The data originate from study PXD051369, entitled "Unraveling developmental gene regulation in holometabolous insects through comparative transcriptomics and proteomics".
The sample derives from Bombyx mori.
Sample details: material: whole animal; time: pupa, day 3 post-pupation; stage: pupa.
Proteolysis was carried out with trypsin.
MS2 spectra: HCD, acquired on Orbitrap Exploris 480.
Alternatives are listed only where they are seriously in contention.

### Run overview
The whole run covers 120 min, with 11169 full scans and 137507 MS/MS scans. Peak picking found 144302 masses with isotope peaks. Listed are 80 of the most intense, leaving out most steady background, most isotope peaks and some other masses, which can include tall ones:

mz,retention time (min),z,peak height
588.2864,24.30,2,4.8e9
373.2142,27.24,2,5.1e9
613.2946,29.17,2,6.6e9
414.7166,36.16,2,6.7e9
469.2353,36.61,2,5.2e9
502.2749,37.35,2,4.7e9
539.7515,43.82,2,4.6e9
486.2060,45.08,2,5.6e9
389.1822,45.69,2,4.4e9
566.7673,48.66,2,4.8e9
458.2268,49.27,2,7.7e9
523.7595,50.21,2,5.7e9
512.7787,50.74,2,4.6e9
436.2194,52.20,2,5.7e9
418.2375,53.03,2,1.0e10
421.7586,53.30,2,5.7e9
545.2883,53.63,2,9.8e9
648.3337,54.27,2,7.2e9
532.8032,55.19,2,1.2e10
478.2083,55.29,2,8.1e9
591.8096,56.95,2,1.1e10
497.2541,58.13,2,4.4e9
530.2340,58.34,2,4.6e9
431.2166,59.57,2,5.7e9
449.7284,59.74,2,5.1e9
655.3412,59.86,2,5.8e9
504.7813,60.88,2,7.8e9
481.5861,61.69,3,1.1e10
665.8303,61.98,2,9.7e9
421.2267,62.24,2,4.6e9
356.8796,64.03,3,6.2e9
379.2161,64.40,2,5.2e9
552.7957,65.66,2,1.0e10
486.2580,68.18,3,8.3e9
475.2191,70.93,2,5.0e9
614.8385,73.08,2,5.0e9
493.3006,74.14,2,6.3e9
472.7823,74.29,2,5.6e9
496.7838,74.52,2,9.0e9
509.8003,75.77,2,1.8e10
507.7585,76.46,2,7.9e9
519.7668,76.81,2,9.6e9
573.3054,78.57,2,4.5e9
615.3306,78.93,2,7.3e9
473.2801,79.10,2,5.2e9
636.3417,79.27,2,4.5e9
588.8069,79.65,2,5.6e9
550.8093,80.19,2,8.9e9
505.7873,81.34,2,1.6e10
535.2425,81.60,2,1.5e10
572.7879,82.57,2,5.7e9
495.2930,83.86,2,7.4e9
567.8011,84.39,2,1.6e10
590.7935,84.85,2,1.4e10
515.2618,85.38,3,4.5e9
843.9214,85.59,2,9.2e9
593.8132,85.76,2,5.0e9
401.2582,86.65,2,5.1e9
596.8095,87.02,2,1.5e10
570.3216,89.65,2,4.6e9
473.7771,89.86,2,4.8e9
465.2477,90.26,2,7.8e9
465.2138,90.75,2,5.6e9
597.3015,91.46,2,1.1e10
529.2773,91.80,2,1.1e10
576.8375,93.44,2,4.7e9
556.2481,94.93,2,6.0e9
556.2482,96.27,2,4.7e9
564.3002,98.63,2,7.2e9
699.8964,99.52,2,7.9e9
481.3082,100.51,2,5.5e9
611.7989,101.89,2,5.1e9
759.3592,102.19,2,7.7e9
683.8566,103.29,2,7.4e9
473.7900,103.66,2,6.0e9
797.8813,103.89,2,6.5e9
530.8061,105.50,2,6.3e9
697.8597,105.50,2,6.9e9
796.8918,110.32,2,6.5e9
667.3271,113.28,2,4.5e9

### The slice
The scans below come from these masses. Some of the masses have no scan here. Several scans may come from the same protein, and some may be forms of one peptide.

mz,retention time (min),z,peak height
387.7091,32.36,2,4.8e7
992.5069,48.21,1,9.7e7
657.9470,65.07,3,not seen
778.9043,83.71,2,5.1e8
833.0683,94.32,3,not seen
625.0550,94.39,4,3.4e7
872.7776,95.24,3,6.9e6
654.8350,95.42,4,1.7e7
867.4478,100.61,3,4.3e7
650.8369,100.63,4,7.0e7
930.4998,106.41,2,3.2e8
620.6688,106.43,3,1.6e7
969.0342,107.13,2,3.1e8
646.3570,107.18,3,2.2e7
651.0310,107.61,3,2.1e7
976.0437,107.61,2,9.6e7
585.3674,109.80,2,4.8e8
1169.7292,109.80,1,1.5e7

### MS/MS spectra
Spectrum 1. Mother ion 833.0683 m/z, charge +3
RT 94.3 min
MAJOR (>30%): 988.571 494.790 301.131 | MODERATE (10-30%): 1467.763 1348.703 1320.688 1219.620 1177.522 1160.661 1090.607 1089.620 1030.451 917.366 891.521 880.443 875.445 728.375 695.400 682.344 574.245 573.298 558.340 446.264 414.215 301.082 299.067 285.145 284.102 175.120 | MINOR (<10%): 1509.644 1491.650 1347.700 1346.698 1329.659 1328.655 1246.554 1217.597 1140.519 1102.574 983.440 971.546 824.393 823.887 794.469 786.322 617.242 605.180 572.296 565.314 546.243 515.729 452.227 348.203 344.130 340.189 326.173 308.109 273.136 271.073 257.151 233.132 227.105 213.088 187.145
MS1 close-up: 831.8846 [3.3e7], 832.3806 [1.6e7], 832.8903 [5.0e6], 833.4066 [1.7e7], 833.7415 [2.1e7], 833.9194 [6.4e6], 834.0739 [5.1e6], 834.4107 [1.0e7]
Fragment assignments: y1 +R (175.120), y5 (558.340), y6 +H (695.400), y6^2 (348.203), y7 +V (794.469), y8 +P (891.521), y8^2 (446.264), y9 +P (988.571), y9^2 (494.790), y10 +T (1089.620), y11 +A (1160.661), y12 +C[Carbamidomethyl] (1320.688), y13 +F (1467.763), b2 +YH (301.131), b3 +L (414.215), b4 +C[Carbamidomethyl] (574.245), b6 +PD (786.322), b7 +M (917.366), b8 +I (1030.451), b8^2 (515.729), b9 +F (1177.522), b12 +C[Carbamidomethyl]AT (1509.644), y9-NH3 (971.546), a2 (273.136), int(PD) (213.088), int(FC[Carbamidomethyl]) (308.109), int(PDM) (344.130)
Putative IDs: {"YHLC[Carbamidomethyl]PDMIFC[Carbamidomethyl]ATPPVHGNLVR": "99%"}
From: Sorbitol dehydrogenase (BmSDH-2, Q1ET59)

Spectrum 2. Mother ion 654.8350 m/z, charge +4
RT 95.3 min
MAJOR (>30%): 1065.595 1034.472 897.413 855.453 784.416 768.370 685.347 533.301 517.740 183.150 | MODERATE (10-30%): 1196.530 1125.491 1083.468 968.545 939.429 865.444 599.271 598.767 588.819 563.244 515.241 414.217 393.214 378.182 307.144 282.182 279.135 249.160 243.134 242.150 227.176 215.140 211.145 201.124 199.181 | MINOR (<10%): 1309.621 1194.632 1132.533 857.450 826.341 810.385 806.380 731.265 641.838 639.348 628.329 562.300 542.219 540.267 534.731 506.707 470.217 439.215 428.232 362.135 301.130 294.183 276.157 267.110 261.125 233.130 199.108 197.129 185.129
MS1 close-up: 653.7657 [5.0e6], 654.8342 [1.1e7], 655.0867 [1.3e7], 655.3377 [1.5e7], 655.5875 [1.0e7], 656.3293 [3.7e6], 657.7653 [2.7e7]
Fragment assignments: y2 +C[Carbamidomethyl]K (307.144), y3 +A (378.182), y4 +H (515.241), y5 +I (628.329), y6 +G (685.347), y7 +V (784.416), y8 +A (855.453), y8^2 (428.232), y9 +L (968.545), y10 +P (1065.595), y10^2 (533.301), y11 +E (1194.632), b2 +LP (211.145), b5 +DHV (562.300), b7 +TM[Oxidation] (810.385), b8 +E (939.429), b8^2 (470.217), b10 +EG (1125.491), b10^2 (563.244), b11 +A (1196.530), b11^2 (598.767), b12 +L (1309.621), y11-H2O^2 (588.819), b11-CH4SO (1132.533), a2 (183.150), int(AL) (185.129), int(LL-CO) (199.181), int(VT) (201.124), int(LE-CO) (215.140), int(LL) (227.176), int(GAL) (242.150), int(LE) (243.134), int(PLA) (282.182)
Putative IDs: {"LPDHVTM[Oxidation]EEGALLEPLAVGIHAC[Carbamidomethyl]K": "99%"}
From: Sorbitol dehydrogenase (BmSDH-2, Q1ET59)

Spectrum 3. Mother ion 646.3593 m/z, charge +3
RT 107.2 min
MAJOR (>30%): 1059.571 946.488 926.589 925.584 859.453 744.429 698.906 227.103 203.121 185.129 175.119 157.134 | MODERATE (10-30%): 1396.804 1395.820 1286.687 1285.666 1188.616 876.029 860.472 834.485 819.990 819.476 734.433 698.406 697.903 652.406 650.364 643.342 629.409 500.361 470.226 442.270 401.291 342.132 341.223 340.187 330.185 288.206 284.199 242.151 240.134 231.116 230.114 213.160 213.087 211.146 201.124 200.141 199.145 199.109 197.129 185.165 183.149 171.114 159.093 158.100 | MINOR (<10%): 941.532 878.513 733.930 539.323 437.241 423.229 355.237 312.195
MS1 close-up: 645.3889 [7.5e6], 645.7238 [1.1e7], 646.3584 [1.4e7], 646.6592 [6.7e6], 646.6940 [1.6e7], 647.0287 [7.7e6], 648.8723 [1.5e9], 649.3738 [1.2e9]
Fragment assignments: y1 +R (175.119), y2 +L (288.206), y3 +L (401.291), y4 +V (500.361), y5 +E (629.409), y6 +D (744.429), y7 +D (859.453), y8 +S (946.488), y9 +I (1059.571), y10 +E (1188.616), y11 +P (1285.666), y11^2 (643.342), b2 +LV (213.160), b3 +Q (341.223), b4 +T (442.270), b5 +P (539.323), b6 +I (652.406), b8 +PE (878.513), a2 (185.165), int(TPI) (312.195), int(IPE) (340.187), int(PIPE) (437.241)
Putative IDs: {"LVQTPIPEISDDEVLLR": "99%"}
From: a variant or close relative of Sorbitol dehydrogenase (BmSDH-2, Q1ET59)

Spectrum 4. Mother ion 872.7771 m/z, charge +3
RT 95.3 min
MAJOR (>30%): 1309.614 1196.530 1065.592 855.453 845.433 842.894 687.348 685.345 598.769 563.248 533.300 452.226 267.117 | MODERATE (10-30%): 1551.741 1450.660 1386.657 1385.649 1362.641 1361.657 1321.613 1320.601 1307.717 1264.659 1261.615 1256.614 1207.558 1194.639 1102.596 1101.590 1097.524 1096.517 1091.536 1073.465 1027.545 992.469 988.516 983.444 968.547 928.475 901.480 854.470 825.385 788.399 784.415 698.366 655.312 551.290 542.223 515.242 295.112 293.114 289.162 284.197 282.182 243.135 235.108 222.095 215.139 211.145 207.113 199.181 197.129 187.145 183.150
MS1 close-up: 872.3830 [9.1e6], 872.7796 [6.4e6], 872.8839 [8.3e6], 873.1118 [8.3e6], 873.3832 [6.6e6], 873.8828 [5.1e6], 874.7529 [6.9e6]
The same neutral mass as scan 2, in a different charge state and at about the same time. Recurring here: that scan's y4, y6, y7, y8, y9, y10, y10^2 and y11.
Fragment assignments: y4 (515.242), y6 +GI (685.345), y7 +V (784.415), y8 +A (855.453), y9 +L (968.547), y10 +P (1065.592), y10^2 (533.300), y11 +E (1194.639), y12 +L (1307.717), b2 +LP (211.145), b10^2 (563.248), b11 +A (1196.530), b11^2 (598.769), b12 +L (1309.614), b12^2 (655.312), b14 +LE (1551.741), a2 (183.150), int(PLA) (282.182), int(LAV) (284.197)
Putative IDs: {"LPDHVTM[Oxidation]EEGALLEPLAVGIHAC[Carbamidomethyl]K": "90%"}
From: Sorbitol dehydrogenase (BmSDH-2, Q1ET59)

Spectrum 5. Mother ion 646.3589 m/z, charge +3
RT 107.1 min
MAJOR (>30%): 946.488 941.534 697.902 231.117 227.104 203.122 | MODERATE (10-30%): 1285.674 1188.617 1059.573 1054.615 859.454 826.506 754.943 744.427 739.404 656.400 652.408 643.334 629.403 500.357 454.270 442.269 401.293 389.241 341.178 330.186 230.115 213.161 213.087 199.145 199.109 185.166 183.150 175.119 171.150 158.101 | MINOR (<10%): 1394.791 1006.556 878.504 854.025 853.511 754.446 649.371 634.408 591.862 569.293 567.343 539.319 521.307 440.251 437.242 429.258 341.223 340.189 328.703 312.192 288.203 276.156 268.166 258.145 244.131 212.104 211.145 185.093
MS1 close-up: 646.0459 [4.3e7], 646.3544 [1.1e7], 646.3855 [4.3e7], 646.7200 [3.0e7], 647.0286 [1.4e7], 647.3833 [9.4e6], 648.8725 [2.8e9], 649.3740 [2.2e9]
Same precursor as scan 3 and at about the same time. Shared peaks include that scan's y5, y6, y7, y8, y9, y10, y11 and y11^2.
Fragment assignments: y1 +R (175.119), y2 +L (288.203), y3 +L (401.293), y4 +V (500.357), y5 +E (629.403), y6 +D (744.427), y7 +D (859.454), y8 +S (946.488), y9 +I (1059.573), y10 +E (1188.617), y11 +P (1285.674), y11^2 (643.334), b2 +LV (213.161), b3 +Q (341.223), b4 +T (442.269), b5 +P (539.319), b6 +I (652.408), b8 +PE (878.504), y13-H2O^2 (739.404), b5-H2O (521.307), a2 (185.166), int(TPI) (312.192), int(IPE) (340.189), int(PIPE) (437.242), int(QTPI) (440.251)
Putative IDs: {"LVQTPIPEISDDEVLLR": "99%"}
From: a variant or close relative of Sorbitol dehydrogenase (BmSDH-2, Q1ET59)
Further peaks fit a co-eluting peptide: MVVVLPDKIDGLPAVLEK (3+), giving b2 (231.117), y2 (276.156), b3 (330.186), y3 (389.241), b4 (429.258), y6 (656.400), y8 (826.506), y9 (941.534), y10 (1054.615), y13 (1394.791)

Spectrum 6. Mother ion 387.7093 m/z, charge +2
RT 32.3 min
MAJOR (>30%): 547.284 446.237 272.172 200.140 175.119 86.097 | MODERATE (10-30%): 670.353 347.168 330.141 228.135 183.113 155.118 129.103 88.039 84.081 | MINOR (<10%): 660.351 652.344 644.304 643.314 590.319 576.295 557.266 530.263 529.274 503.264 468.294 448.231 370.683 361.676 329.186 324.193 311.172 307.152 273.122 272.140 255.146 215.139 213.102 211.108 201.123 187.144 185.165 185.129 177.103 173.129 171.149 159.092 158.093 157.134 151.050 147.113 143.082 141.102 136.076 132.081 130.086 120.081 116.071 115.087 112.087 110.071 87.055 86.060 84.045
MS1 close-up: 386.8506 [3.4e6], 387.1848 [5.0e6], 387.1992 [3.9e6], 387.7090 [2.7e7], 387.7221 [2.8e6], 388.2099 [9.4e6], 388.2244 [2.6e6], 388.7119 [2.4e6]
Fragment assignments: y1 +R (175.119), y3 +GD (347.168), y4 +V (446.237), y5 +T (547.284), b2 +NL (228.135), b3 +T (329.186), y1-NH3 (158.093), y2-NH3 (273.122), y3-NH3 (330.141), y5-H2O (529.274), y5-NH3 (530.263), b2-NH3 (211.108), b3-H2O (311.172), a1 (87.055), a2 (200.140), int(TV-CO) (173.129), int(TV-H2O) (183.113), int(LT-CO) (187.144), int(TV) (201.123), int(LT) (215.139), immonium L/I (86.097), immonium D (88.039), immonium R-NH3 (112.087)
Putative IDs: {"NLTVGDR": "45%"}
From: Sorbitol dehydrogenase (BmSDH-2, Q1ET59), if the peptide is right

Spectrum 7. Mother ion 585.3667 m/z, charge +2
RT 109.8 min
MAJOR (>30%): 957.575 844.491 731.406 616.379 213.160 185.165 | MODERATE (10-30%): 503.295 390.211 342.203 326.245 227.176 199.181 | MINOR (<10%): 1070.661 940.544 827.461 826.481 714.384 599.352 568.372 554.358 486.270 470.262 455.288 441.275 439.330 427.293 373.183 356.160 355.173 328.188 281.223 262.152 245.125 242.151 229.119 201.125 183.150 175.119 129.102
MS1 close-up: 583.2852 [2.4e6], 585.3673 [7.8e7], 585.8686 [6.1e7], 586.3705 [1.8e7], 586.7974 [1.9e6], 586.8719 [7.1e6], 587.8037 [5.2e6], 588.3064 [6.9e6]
Fragment assignments: y1 +R (175.119), y2 +S (262.152), y3 +Q (390.211), y4 +L (503.295), y5 +I (616.379), y6 +D (731.406), y7 +I (844.491), y8 +I (957.575), y9 +L (1070.661), b2 +VL (213.160), b3 +I (326.245), b4 +I (439.330), b5 +D (554.358), y2-NH3 (245.125), y3-NH3 (373.183), y4-NH3 (486.270), y5-NH3 (599.352), y6-NH3 (714.384), y7-H2O (826.481), y7-NH3 (827.461), y8-NH3 (940.544), a2 (185.165), int(LI-CO) (199.181), int(ID-CO) (201.125), int(LI) (227.176), int(ID) (229.119), int(LQ) (242.151), int(IID) (342.203), int(LIID) (455.288), int(DILQ) (470.262)
Putative IDs: {"VLIIDILQSR": "99%"}
From: Sorbitol dehydrogenase (BmSDH-2, Q1ET59)

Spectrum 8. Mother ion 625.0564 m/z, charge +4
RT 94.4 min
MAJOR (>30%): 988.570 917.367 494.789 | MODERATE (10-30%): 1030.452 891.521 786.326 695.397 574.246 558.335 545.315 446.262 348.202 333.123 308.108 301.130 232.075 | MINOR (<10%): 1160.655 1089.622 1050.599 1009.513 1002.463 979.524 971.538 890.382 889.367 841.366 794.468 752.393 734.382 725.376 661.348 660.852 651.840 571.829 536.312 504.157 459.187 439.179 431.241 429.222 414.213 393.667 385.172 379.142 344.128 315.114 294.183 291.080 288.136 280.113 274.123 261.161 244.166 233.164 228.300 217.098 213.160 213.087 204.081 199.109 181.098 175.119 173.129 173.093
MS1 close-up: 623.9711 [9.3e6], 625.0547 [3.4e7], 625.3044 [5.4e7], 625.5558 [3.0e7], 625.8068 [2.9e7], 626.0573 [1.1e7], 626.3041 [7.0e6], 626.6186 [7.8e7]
Same neutral mass as scan 1, at another charge and at about the same time. Recurring here: scan 1's y6^2, y7, y8, y8^2, y9, y9^2, y10 and y11.
Fragment assignments: y1 +R (175.119), y5 (558.335), y6 +H (695.397), y6^2 (348.202), y7 +V (794.468), y8 +P (891.521), y8^2 (446.262), y9 +P (988.570), y9^2 (494.789), y10 +T (1089.622), y10^2 (545.315), y11 +A (1160.655), y12^2 +C[Carbamidomethyl] (660.852), y13^2 +F (734.382), b2 +YH (301.130), b3 +L (414.213), b4 +C[Carbamidomethyl] (574.246), b6 +PD (786.326), b6^2 (393.667), b7 +M (917.367), b7^2 (459.187), b8 +I (1030.452), y9-NH3 (971.538), y10-H2O^2 (536.312), y11-H2O^2 (571.829), y12-H2O^2 (651.840), y13-H2O^2 (725.376), a7 (889.367), a8 (1002.463), int(AT) (173.093), int(TP-H2O) (181.098), int(TP) (199.109), int(C[Carbamidomethyl]A-CO) (204.081), int(PD) (213.087), int(LV) (213.160), int(C[Carbamidomethyl]A) (232.075), int(IF-CO) (233.164), int(IF) (261.161), int(LC[Carbamidomethyl]) (274.123), int(FC[Carbamidomethyl]-CO) (280.113), int(PPV) (294.183), int(FC[Carbamidomethyl]) (308.108), int(C[Carbamidomethyl]AT-H2O) (315.114), int(C[Carbamidomethyl]AT) (333.123), int(PDM) (344.128), int(FC[Carbamidomethyl]A) (379.142), int(PPVH) (431.241), int(C[Carbamidomethyl]PDM) (504.157), y12^2 13C (661.348)
Putative IDs: {"YHLC[Carbamidomethyl]PDMIFC[Carbamidomethyl]ATPPVHGNLVR": "99%"}
From: Sorbitol dehydrogenase (BmSDH-2, Q1ET59)

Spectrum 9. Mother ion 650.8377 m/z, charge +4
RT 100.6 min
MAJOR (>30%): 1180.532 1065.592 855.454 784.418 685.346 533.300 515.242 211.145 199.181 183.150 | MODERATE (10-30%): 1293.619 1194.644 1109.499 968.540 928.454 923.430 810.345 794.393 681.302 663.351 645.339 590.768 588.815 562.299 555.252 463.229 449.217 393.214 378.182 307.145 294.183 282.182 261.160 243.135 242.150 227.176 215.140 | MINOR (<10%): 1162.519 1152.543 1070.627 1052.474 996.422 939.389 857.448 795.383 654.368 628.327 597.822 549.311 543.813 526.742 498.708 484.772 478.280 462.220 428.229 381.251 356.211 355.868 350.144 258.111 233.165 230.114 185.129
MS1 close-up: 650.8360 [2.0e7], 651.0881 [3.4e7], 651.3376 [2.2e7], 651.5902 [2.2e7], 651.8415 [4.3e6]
Relative to scan 4, the neutral mass is about 15.99 Da lighter. Recurring here: scan 4's y4, y6, y7, y8, y9, y10, y10^2 and y11. Shifted by that mass, divided by the ion's charge: that scan's b10^2 to 555.252, b11 to 1180.532, b11^2 to 590.768, b12 to 1293.619.
Fragment assignments: y2 +C[Carbamidomethyl]K (307.145), y3 +A (378.182), y4 +H (515.242), y5 +I (628.327), y6 +G (685.346), y7 +V (784.418), y8 +A (855.454), y8^2 (428.229), y9 +L (968.540), y9^2 (484.772), y10 +P (1065.592), y10^2 (533.300), y10^3 (355.868), y11 +E (1194.644), y11^2 (597.822), y12^2 +L (654.368), b2 +LP (211.145), b4 +DH (463.229), b5 +V (562.299), b6 +T (663.351), b7 +M (794.393), b8 +E (923.430), b8^2 (462.220), b9 +E (1052.474), b9^2 (526.742), b10 +G (1109.499), b10^2 (555.252), b11 +A (1180.532), b11^2 (590.768), b12 +L (1293.619), y11-H2O^2 (588.815), b6-H2O (645.339), b11-H2O (1162.519), a2 (183.150), a11 (1152.543), int(AL) (185.129), int(LL-CO) (199.181), int(LE-CO) (215.140), int(LL) (227.176), int(GAL) (242.150), int(LE) (243.135), int(EGA) (258.111), int(PLA) (282.182), int(PLAV) (381.251), int(PDHV) (449.217), int(PDHVTM) (681.302)
Putative IDs: {"LPDHVTMEEGALLEPLAVGIHAC[Carbamidomethyl]K": "99%"}
From: Sorbitol dehydrogenase (BmSDH-2, Q1ET59)

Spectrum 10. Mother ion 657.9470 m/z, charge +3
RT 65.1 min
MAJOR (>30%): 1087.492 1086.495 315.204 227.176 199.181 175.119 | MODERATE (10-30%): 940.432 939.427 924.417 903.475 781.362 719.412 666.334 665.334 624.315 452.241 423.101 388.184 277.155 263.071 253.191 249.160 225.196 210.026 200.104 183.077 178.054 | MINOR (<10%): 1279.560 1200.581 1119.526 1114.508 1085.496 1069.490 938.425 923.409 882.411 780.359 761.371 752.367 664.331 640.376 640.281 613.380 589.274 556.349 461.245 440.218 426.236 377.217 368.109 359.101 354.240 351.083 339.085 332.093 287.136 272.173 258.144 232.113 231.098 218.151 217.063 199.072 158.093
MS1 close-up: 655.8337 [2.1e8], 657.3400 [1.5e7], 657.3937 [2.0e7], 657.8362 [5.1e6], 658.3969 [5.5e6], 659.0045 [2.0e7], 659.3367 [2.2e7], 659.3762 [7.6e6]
Fragment assignments: y4 (624.315), y5 +H (761.371), y9 (1119.526), y10 +C[Carbamidomethyl] (1279.560), y10^2 (640.281), b2 +M[Oxidation]D (263.071), b3 +C[Carbamidomethyl] (423.101), y2-NH3 (258.144), b2-CH4SO (199.072), b3-CH4SO (359.101)
Putative IDs: {"M[Oxidation]DC[Carbamidomethyl]VGIC[Carbamidomethyl]GSDVHYWQK picked at isotope +1": "90%"}
From: Sorbitol dehydrogenase (BmSDH-2, Q1ET59)

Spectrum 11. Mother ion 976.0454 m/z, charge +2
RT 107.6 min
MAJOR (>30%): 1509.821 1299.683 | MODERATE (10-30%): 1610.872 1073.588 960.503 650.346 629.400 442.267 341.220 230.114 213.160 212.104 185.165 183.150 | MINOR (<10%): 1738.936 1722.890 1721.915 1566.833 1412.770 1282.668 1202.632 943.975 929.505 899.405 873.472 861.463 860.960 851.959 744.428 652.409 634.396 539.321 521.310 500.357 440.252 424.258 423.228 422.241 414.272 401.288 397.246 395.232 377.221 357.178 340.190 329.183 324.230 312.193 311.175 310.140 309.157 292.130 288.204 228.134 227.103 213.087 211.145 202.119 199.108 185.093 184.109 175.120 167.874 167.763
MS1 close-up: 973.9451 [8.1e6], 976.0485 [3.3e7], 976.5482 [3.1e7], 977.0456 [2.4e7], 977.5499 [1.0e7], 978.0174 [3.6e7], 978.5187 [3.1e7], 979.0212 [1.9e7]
Fragment assignments: y1 +R (175.120), y2 +L (288.204), y3 +L (401.288), y4 +V (500.357), y5 +E (629.400), y6 +D (744.428), y7 +E (873.472), y8 +S (960.503), y9 +I (1073.588), y10 +E (1202.632), y11 +P (1299.683), y11^2 (650.346), y12 +I (1412.770), y13 +P (1509.821), y14 +T (1610.872), y15 +Q (1738.936), b2 +LV (213.160), b3 +Q (341.220), b4 +T (442.267), b5 +P (539.321), b6 +I (652.409), y11-NH3 (1282.668), y15-NH3 (1721.915), y15-H2O^2 (860.960), b4-H2O (424.258), b5-H2O (521.310), b6-H2O (634.396), a2 (185.165), a4 (414.272), int(PI-CO) (183.150), int(TP) (199.108), int(QT-CO) (202.119), int(PI) (211.145), int(QT-H2O) (212.104), int(PE) (227.103), int(VQ) (228.134), int(QT) (230.114), int(VQT-H2O) (311.175), int(TPI) (312.193), int(VQT) (329.183), int(IPE) (340.190), int(QTPI) (440.252), y15-H2O^2 13C (861.463)
Putative IDs: {"LVQTPIPEISEDEVLLR": "99%"}
From: Sorbitol dehydrogenase (BmSDH-2, Q1ET59)

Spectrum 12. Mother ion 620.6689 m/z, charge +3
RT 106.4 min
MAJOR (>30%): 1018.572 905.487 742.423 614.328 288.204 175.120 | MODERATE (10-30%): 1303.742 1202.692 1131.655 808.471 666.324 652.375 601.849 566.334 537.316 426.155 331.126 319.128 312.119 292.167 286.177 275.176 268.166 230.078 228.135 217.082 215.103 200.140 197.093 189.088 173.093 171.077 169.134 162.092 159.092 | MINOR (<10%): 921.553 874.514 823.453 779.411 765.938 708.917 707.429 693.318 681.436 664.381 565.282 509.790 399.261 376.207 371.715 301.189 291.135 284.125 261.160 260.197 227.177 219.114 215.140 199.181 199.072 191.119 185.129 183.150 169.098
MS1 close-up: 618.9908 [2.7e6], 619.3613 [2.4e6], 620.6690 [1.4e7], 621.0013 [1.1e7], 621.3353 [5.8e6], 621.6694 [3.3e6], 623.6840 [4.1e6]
Fragment assignments: y1 +R (175.120), y2 +L (288.204), y5 +PND (614.328), y6 +K (742.423), y6^2 (371.715), y7 +Y (905.487), y8 +L (1018.572), y8^2 (509.790), y9 +L (1131.655), y9^2 (566.334), y10 +A (1202.692), y10^2 (601.849), y11 +T (1303.742), y11^2 (652.375), y12^2 +L (708.917), y13^2 +N (765.938), y14^2 +D (823.453), b2 +[Acetyl]-AT (215.103), b2-H2O (197.093), b3-H2O (312.119), int(TA) (173.093), int(AL) (185.129), int(TD-CO) (189.088), int(TD-H2O) (199.072), int(LL-CO) (199.181), int(NL-CO) (200.140), int(LT) (215.140), int(TD) (217.082), int(LL) (227.177), int(NL) (228.135), int(DN) (230.078), int(LTA-H2O) (268.166), int(LTA) (286.177), int(YK) (292.167), int(TDN) (331.126), int(LTAL) (399.261)
Putative IDs: {"[Acetyl]-ATDNLTALLYKPNDLR": "99%"}
From: Sorbitol dehydrogenase (BmSDH-2, Q1ET59)

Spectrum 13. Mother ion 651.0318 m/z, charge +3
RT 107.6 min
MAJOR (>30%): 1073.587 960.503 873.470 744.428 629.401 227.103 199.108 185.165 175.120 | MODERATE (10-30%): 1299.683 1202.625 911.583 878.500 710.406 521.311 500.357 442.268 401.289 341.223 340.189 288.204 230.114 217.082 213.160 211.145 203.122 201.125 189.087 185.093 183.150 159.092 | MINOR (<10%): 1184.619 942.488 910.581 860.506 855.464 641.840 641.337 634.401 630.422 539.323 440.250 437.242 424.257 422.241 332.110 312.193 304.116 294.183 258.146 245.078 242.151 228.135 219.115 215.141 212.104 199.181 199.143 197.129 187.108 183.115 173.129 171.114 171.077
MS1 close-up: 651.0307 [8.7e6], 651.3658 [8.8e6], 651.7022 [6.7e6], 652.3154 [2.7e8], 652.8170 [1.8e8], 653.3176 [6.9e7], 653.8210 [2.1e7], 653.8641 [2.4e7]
The same neutral mass as scan 11, in a different charge state and at about the same time. Shared peaks include that scan's y4, y5, y6, y7, y8, y9, y10 and y11.
Fragment assignments: y1 +R (175.120), y2 +L (288.204), y3 +L (401.289), y4 +V (500.357), y5 +E (629.401), y6 +D (744.428), y7 +E (873.470), y7^2 (437.242), y8 +S (960.503), y9 +I (1073.587), y10 +E (1202.625), y11 +P (1299.683), b2 +LV (213.160), b3 +Q (341.223), b4 +T (442.268), b5 +P (539.323), b8 +IPE (878.500), y7-H2O (855.464), y8-H2O (942.488), y10-H2O (1184.619), y11-H2O^2 (641.337), b4-H2O (424.257), b5-H2O (521.311), a2 (185.165), int(TP-CO) (171.114), int(IS-CO) (173.129), int(IS-H2O) (183.115), int(PI-CO) (183.150), int(SE-CO) (189.087), int(TP) (199.108), int(IS) (201.125), int(PI) (211.145), int(QT-H2O) (212.104), int(SE) (217.082), int(PE) (227.103), int(VQ) (228.135), int(QT) (230.114), int(ED) (245.078), int(TPI-H2O) (294.183), int(TPI) (312.193), int(SED) (332.110), int(IPE) (340.189), int(QTPI) (440.250), y11-H2O^2 13C (641.840)
Putative IDs: {"LVQTPIPEISEDEVLLR": "99%"}
From: Sorbitol dehydrogenase (BmSDH-2, Q1ET59)

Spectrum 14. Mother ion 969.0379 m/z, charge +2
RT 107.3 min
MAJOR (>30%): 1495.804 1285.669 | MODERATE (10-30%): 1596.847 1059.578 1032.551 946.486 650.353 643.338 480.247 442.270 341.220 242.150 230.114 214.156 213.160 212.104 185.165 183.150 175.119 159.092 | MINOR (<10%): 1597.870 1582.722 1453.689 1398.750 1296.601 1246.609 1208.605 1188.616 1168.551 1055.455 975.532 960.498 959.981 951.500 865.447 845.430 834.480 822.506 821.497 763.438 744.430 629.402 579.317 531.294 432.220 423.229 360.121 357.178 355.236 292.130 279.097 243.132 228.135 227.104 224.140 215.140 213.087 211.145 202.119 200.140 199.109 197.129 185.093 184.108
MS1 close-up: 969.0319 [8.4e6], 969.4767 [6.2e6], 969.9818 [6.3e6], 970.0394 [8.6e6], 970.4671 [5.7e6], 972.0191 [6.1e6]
Same neutral mass as scan 3, at another charge and at about the same time. The peaks in common include that scan's y1, y5, y6, y8, y9, y10, y11 and y11^2.
Fragment assignments: y1 +R (175.119), y5 (629.402), y6 +D (744.430), y8 +SD (946.486), y9 +I (1059.578), y10 +E (1188.616), y11 +P (1285.669), y11^2 (643.338), y12 +I (1398.750), y13 +P (1495.804), y14 +T (1596.847), b2 +LV (213.160), b3 +Q (341.220), b4 +T (442.270), a2 (185.165), int(PI-CO) (183.150), int(TP) (199.109), int(VQ-CO) (200.140), int(QT-CO) (202.119), int(PI) (211.145), int(QT-H2O) (212.104), int(PE) (227.104), int(VQ) (228.135), int(QT) (230.114)
Putative IDs: {"LVQTPIPEISDDEVLLR": "99%"}
From: a variant or close relative of Sorbitol dehydrogenase (BmSDH-2, Q1ET59)
Further peaks fit a co-eluting peptide: QLIEGGMC[Carbamidomethyl]DVALAVGFEK (2+), giving b2 (242.150), b3 (355.236), y3 (423.229), y4 (480.247), y5 (579.317), y6 (650.353), y7 (763.438), y8 (834.480), y11 (1208.605), y14 (1453.689), y15 (1582.722)

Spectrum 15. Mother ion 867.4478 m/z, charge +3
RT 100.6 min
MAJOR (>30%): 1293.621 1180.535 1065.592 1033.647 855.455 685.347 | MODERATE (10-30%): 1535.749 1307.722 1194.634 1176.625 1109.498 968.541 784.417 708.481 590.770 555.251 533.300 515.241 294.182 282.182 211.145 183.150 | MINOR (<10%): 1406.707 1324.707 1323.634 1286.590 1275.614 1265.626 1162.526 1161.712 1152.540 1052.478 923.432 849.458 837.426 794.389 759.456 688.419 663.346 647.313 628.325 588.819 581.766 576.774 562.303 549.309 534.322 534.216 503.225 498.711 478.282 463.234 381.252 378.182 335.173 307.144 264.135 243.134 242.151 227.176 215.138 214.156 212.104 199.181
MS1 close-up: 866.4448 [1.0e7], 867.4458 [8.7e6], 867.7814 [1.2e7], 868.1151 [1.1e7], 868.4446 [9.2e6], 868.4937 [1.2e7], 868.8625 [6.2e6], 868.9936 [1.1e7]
The same neutral mass as scan 9, in a different charge state and at about the same time. Recurring here: scan 9's y5, y6, y7, y8, y9, y10, y10^2 and y11.
Fragment assignments: y2 +C[Carbamidomethyl]K (307.144), y3 +A (378.182), y4 +H (515.241), y5 +I (628.325), y6 +G (685.347), y7 +V (784.417), y8 +A (855.455), y9 +L (968.541), y10 +P (1065.592), y10^2 (533.300), y11 +E (1194.634), y12 +L (1307.722), b2 +LP (211.145), b4 +DH (463.234), b5 +V (562.303), b6 +T (663.346), b7 +M (794.389), b8 +E (923.432), b9 +E (1052.478), b10 +G (1109.498), b10^2 (555.251), b11 +A (1180.535), b11^2 (590.770), b12 +L (1293.621), b12^2 (647.313), b13 +L (1406.707), b14 +E (1535.749), y11-H2O (1176.625), y11-H2O^2 (588.819), b11-H2O (1162.526), b11-H2O^2 (581.766), b12-H2O (1275.614), a2 (183.150), a11 (1152.540), a12 (1265.626), int(LL-CO) (199.181), int(LE-CO) (215.138), int(LL) (227.176), int(GAL) (242.151), int(LE) (243.134), int(PLA) (282.182), int(PLAV) (381.252)
Putative IDs: {"LPDHVTMEEGALLEPLAVGIHAC[Carbamidomethyl]K": "99%"}
From: Sorbitol dehydrogenase (BmSDH-2, Q1ET59)

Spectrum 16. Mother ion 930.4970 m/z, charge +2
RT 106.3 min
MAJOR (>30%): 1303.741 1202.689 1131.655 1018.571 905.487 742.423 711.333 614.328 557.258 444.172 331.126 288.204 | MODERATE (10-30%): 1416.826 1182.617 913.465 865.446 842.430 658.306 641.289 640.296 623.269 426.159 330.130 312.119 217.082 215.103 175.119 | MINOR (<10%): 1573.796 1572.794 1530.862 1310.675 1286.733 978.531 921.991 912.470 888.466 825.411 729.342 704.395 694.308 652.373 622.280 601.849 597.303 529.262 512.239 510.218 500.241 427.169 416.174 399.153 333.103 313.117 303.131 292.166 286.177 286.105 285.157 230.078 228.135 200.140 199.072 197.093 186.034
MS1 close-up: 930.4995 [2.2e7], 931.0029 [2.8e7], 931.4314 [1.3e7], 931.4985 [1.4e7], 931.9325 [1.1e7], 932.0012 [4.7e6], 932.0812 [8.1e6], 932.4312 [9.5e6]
The same neutral mass as scan 12, in a different charge state and at about the same time. Recurring here: that scan's y6, y7, y8, y9, y10, y10^2, y11 and y11^2.
Fragment assignments: y1 +R (175.119), y2 +L (288.204), y5 +PND (614.328), y6 +K (742.423), y7 +Y (905.487), y8 +L (1018.571), y9 +L (1131.655), y10 +A (1202.689), y10^2 (601.849), y11 +T (1303.741), y11^2 (652.373), y12 +L (1416.826), y13 +N (1530.862), b2 +[Acetyl]-AT (215.103), b3 +D (330.130), b4 +N (444.172), b5 +L (557.258), b6 +T (658.306), b7 +A (729.342), b8 +L (842.430), b14 (1572.794), y5-NH3 (597.303), y7-NH3 (888.466), b2-H2O (197.093), b3-H2O (312.119), b4-H2O (426.159), b6-H2O (640.296), b7-H2O (711.333), a5 (529.262), p-NH3^2 (921.991), int(TD-H2O) (199.072), int(NL-CO) (200.140), int(TD) (217.082), int(NL) (228.135), int(DN) (230.078), int(LTA) (286.177), int(YK) (292.166), int(TDN-H2O) (313.117), int(TDN) (331.126), b14 13C (1573.796)
Putative IDs: {"[Acetyl]-ATDNLTALLYKPNDLR": "99%"}
From: Sorbitol dehydrogenase (BmSDH-2, Q1ET59)
Further peaks fit a co-eluting peptide: SSMDMQGFIPEYLSTR (2+), giving y7 (865.446), y8 (978.531), y10 (1182.617), y11 (1310.675)

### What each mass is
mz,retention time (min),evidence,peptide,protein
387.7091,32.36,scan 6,NLTVGDR (only a guess),"BmSDH-2, if the peptide is right"
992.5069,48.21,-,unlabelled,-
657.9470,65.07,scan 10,M[Oxidation]DC[Carbamidomethyl]VGIC[Carbamidomethyl]GSDVHYWQK picked at isotope +1,BmSDH-2
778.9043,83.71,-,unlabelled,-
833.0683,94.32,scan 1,YHLC[Carbamidomethyl]PDMIFC[Carbamidomethyl]ATPPVHGNLVR,BmSDH-2
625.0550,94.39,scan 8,YHLC[Carbamidomethyl]PDMIFC[Carbamidomethyl]ATPPVHGNLVR,BmSDH-2
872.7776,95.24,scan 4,LPDHVTM[Oxidation]EEGALLEPLAVGIHAC[Carbamidomethyl]K,BmSDH-2
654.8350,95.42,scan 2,LPDHVTM[Oxidation]EEGALLEPLAVGIHAC[Carbamidomethyl]K,BmSDH-2
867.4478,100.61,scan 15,LPDHVTMEEGALLEPLAVGIHAC[Carbamidomethyl]K,BmSDH-2
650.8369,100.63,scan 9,LPDHVTMEEGALLEPLAVGIHAC[Carbamidomethyl]K,BmSDH-2
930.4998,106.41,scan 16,[Acetyl]-ATDNLTALLYKPNDLR,BmSDH-2
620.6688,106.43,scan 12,[Acetyl]-ATDNLTALLYKPNDLR,BmSDH-2
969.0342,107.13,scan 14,LVQTPIPEISDDEVLLR,a variant or close relative of BmSDH-2
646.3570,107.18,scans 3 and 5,LVQTPIPEISDDEVLLR,a variant or close relative of BmSDH-2
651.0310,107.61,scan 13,LVQTPIPEISEDEVLLR,BmSDH-2
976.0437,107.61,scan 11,LVQTPIPEISEDEVLLR,BmSDH-2
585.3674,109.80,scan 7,VLIIDILQSR,BmSDH-2
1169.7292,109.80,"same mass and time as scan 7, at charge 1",VLIIDILQSR,BmSDH-2

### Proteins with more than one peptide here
- Scans 1, 2, 3, 4, 5, 7, 8, 9, 10, 11, 12, 13, 14, 15 and 16: 7 peptides of Sorbitol dehydrogenase (BmSDH-2, Q1ET59) or of its close relatives. Scan 6 may belong here too.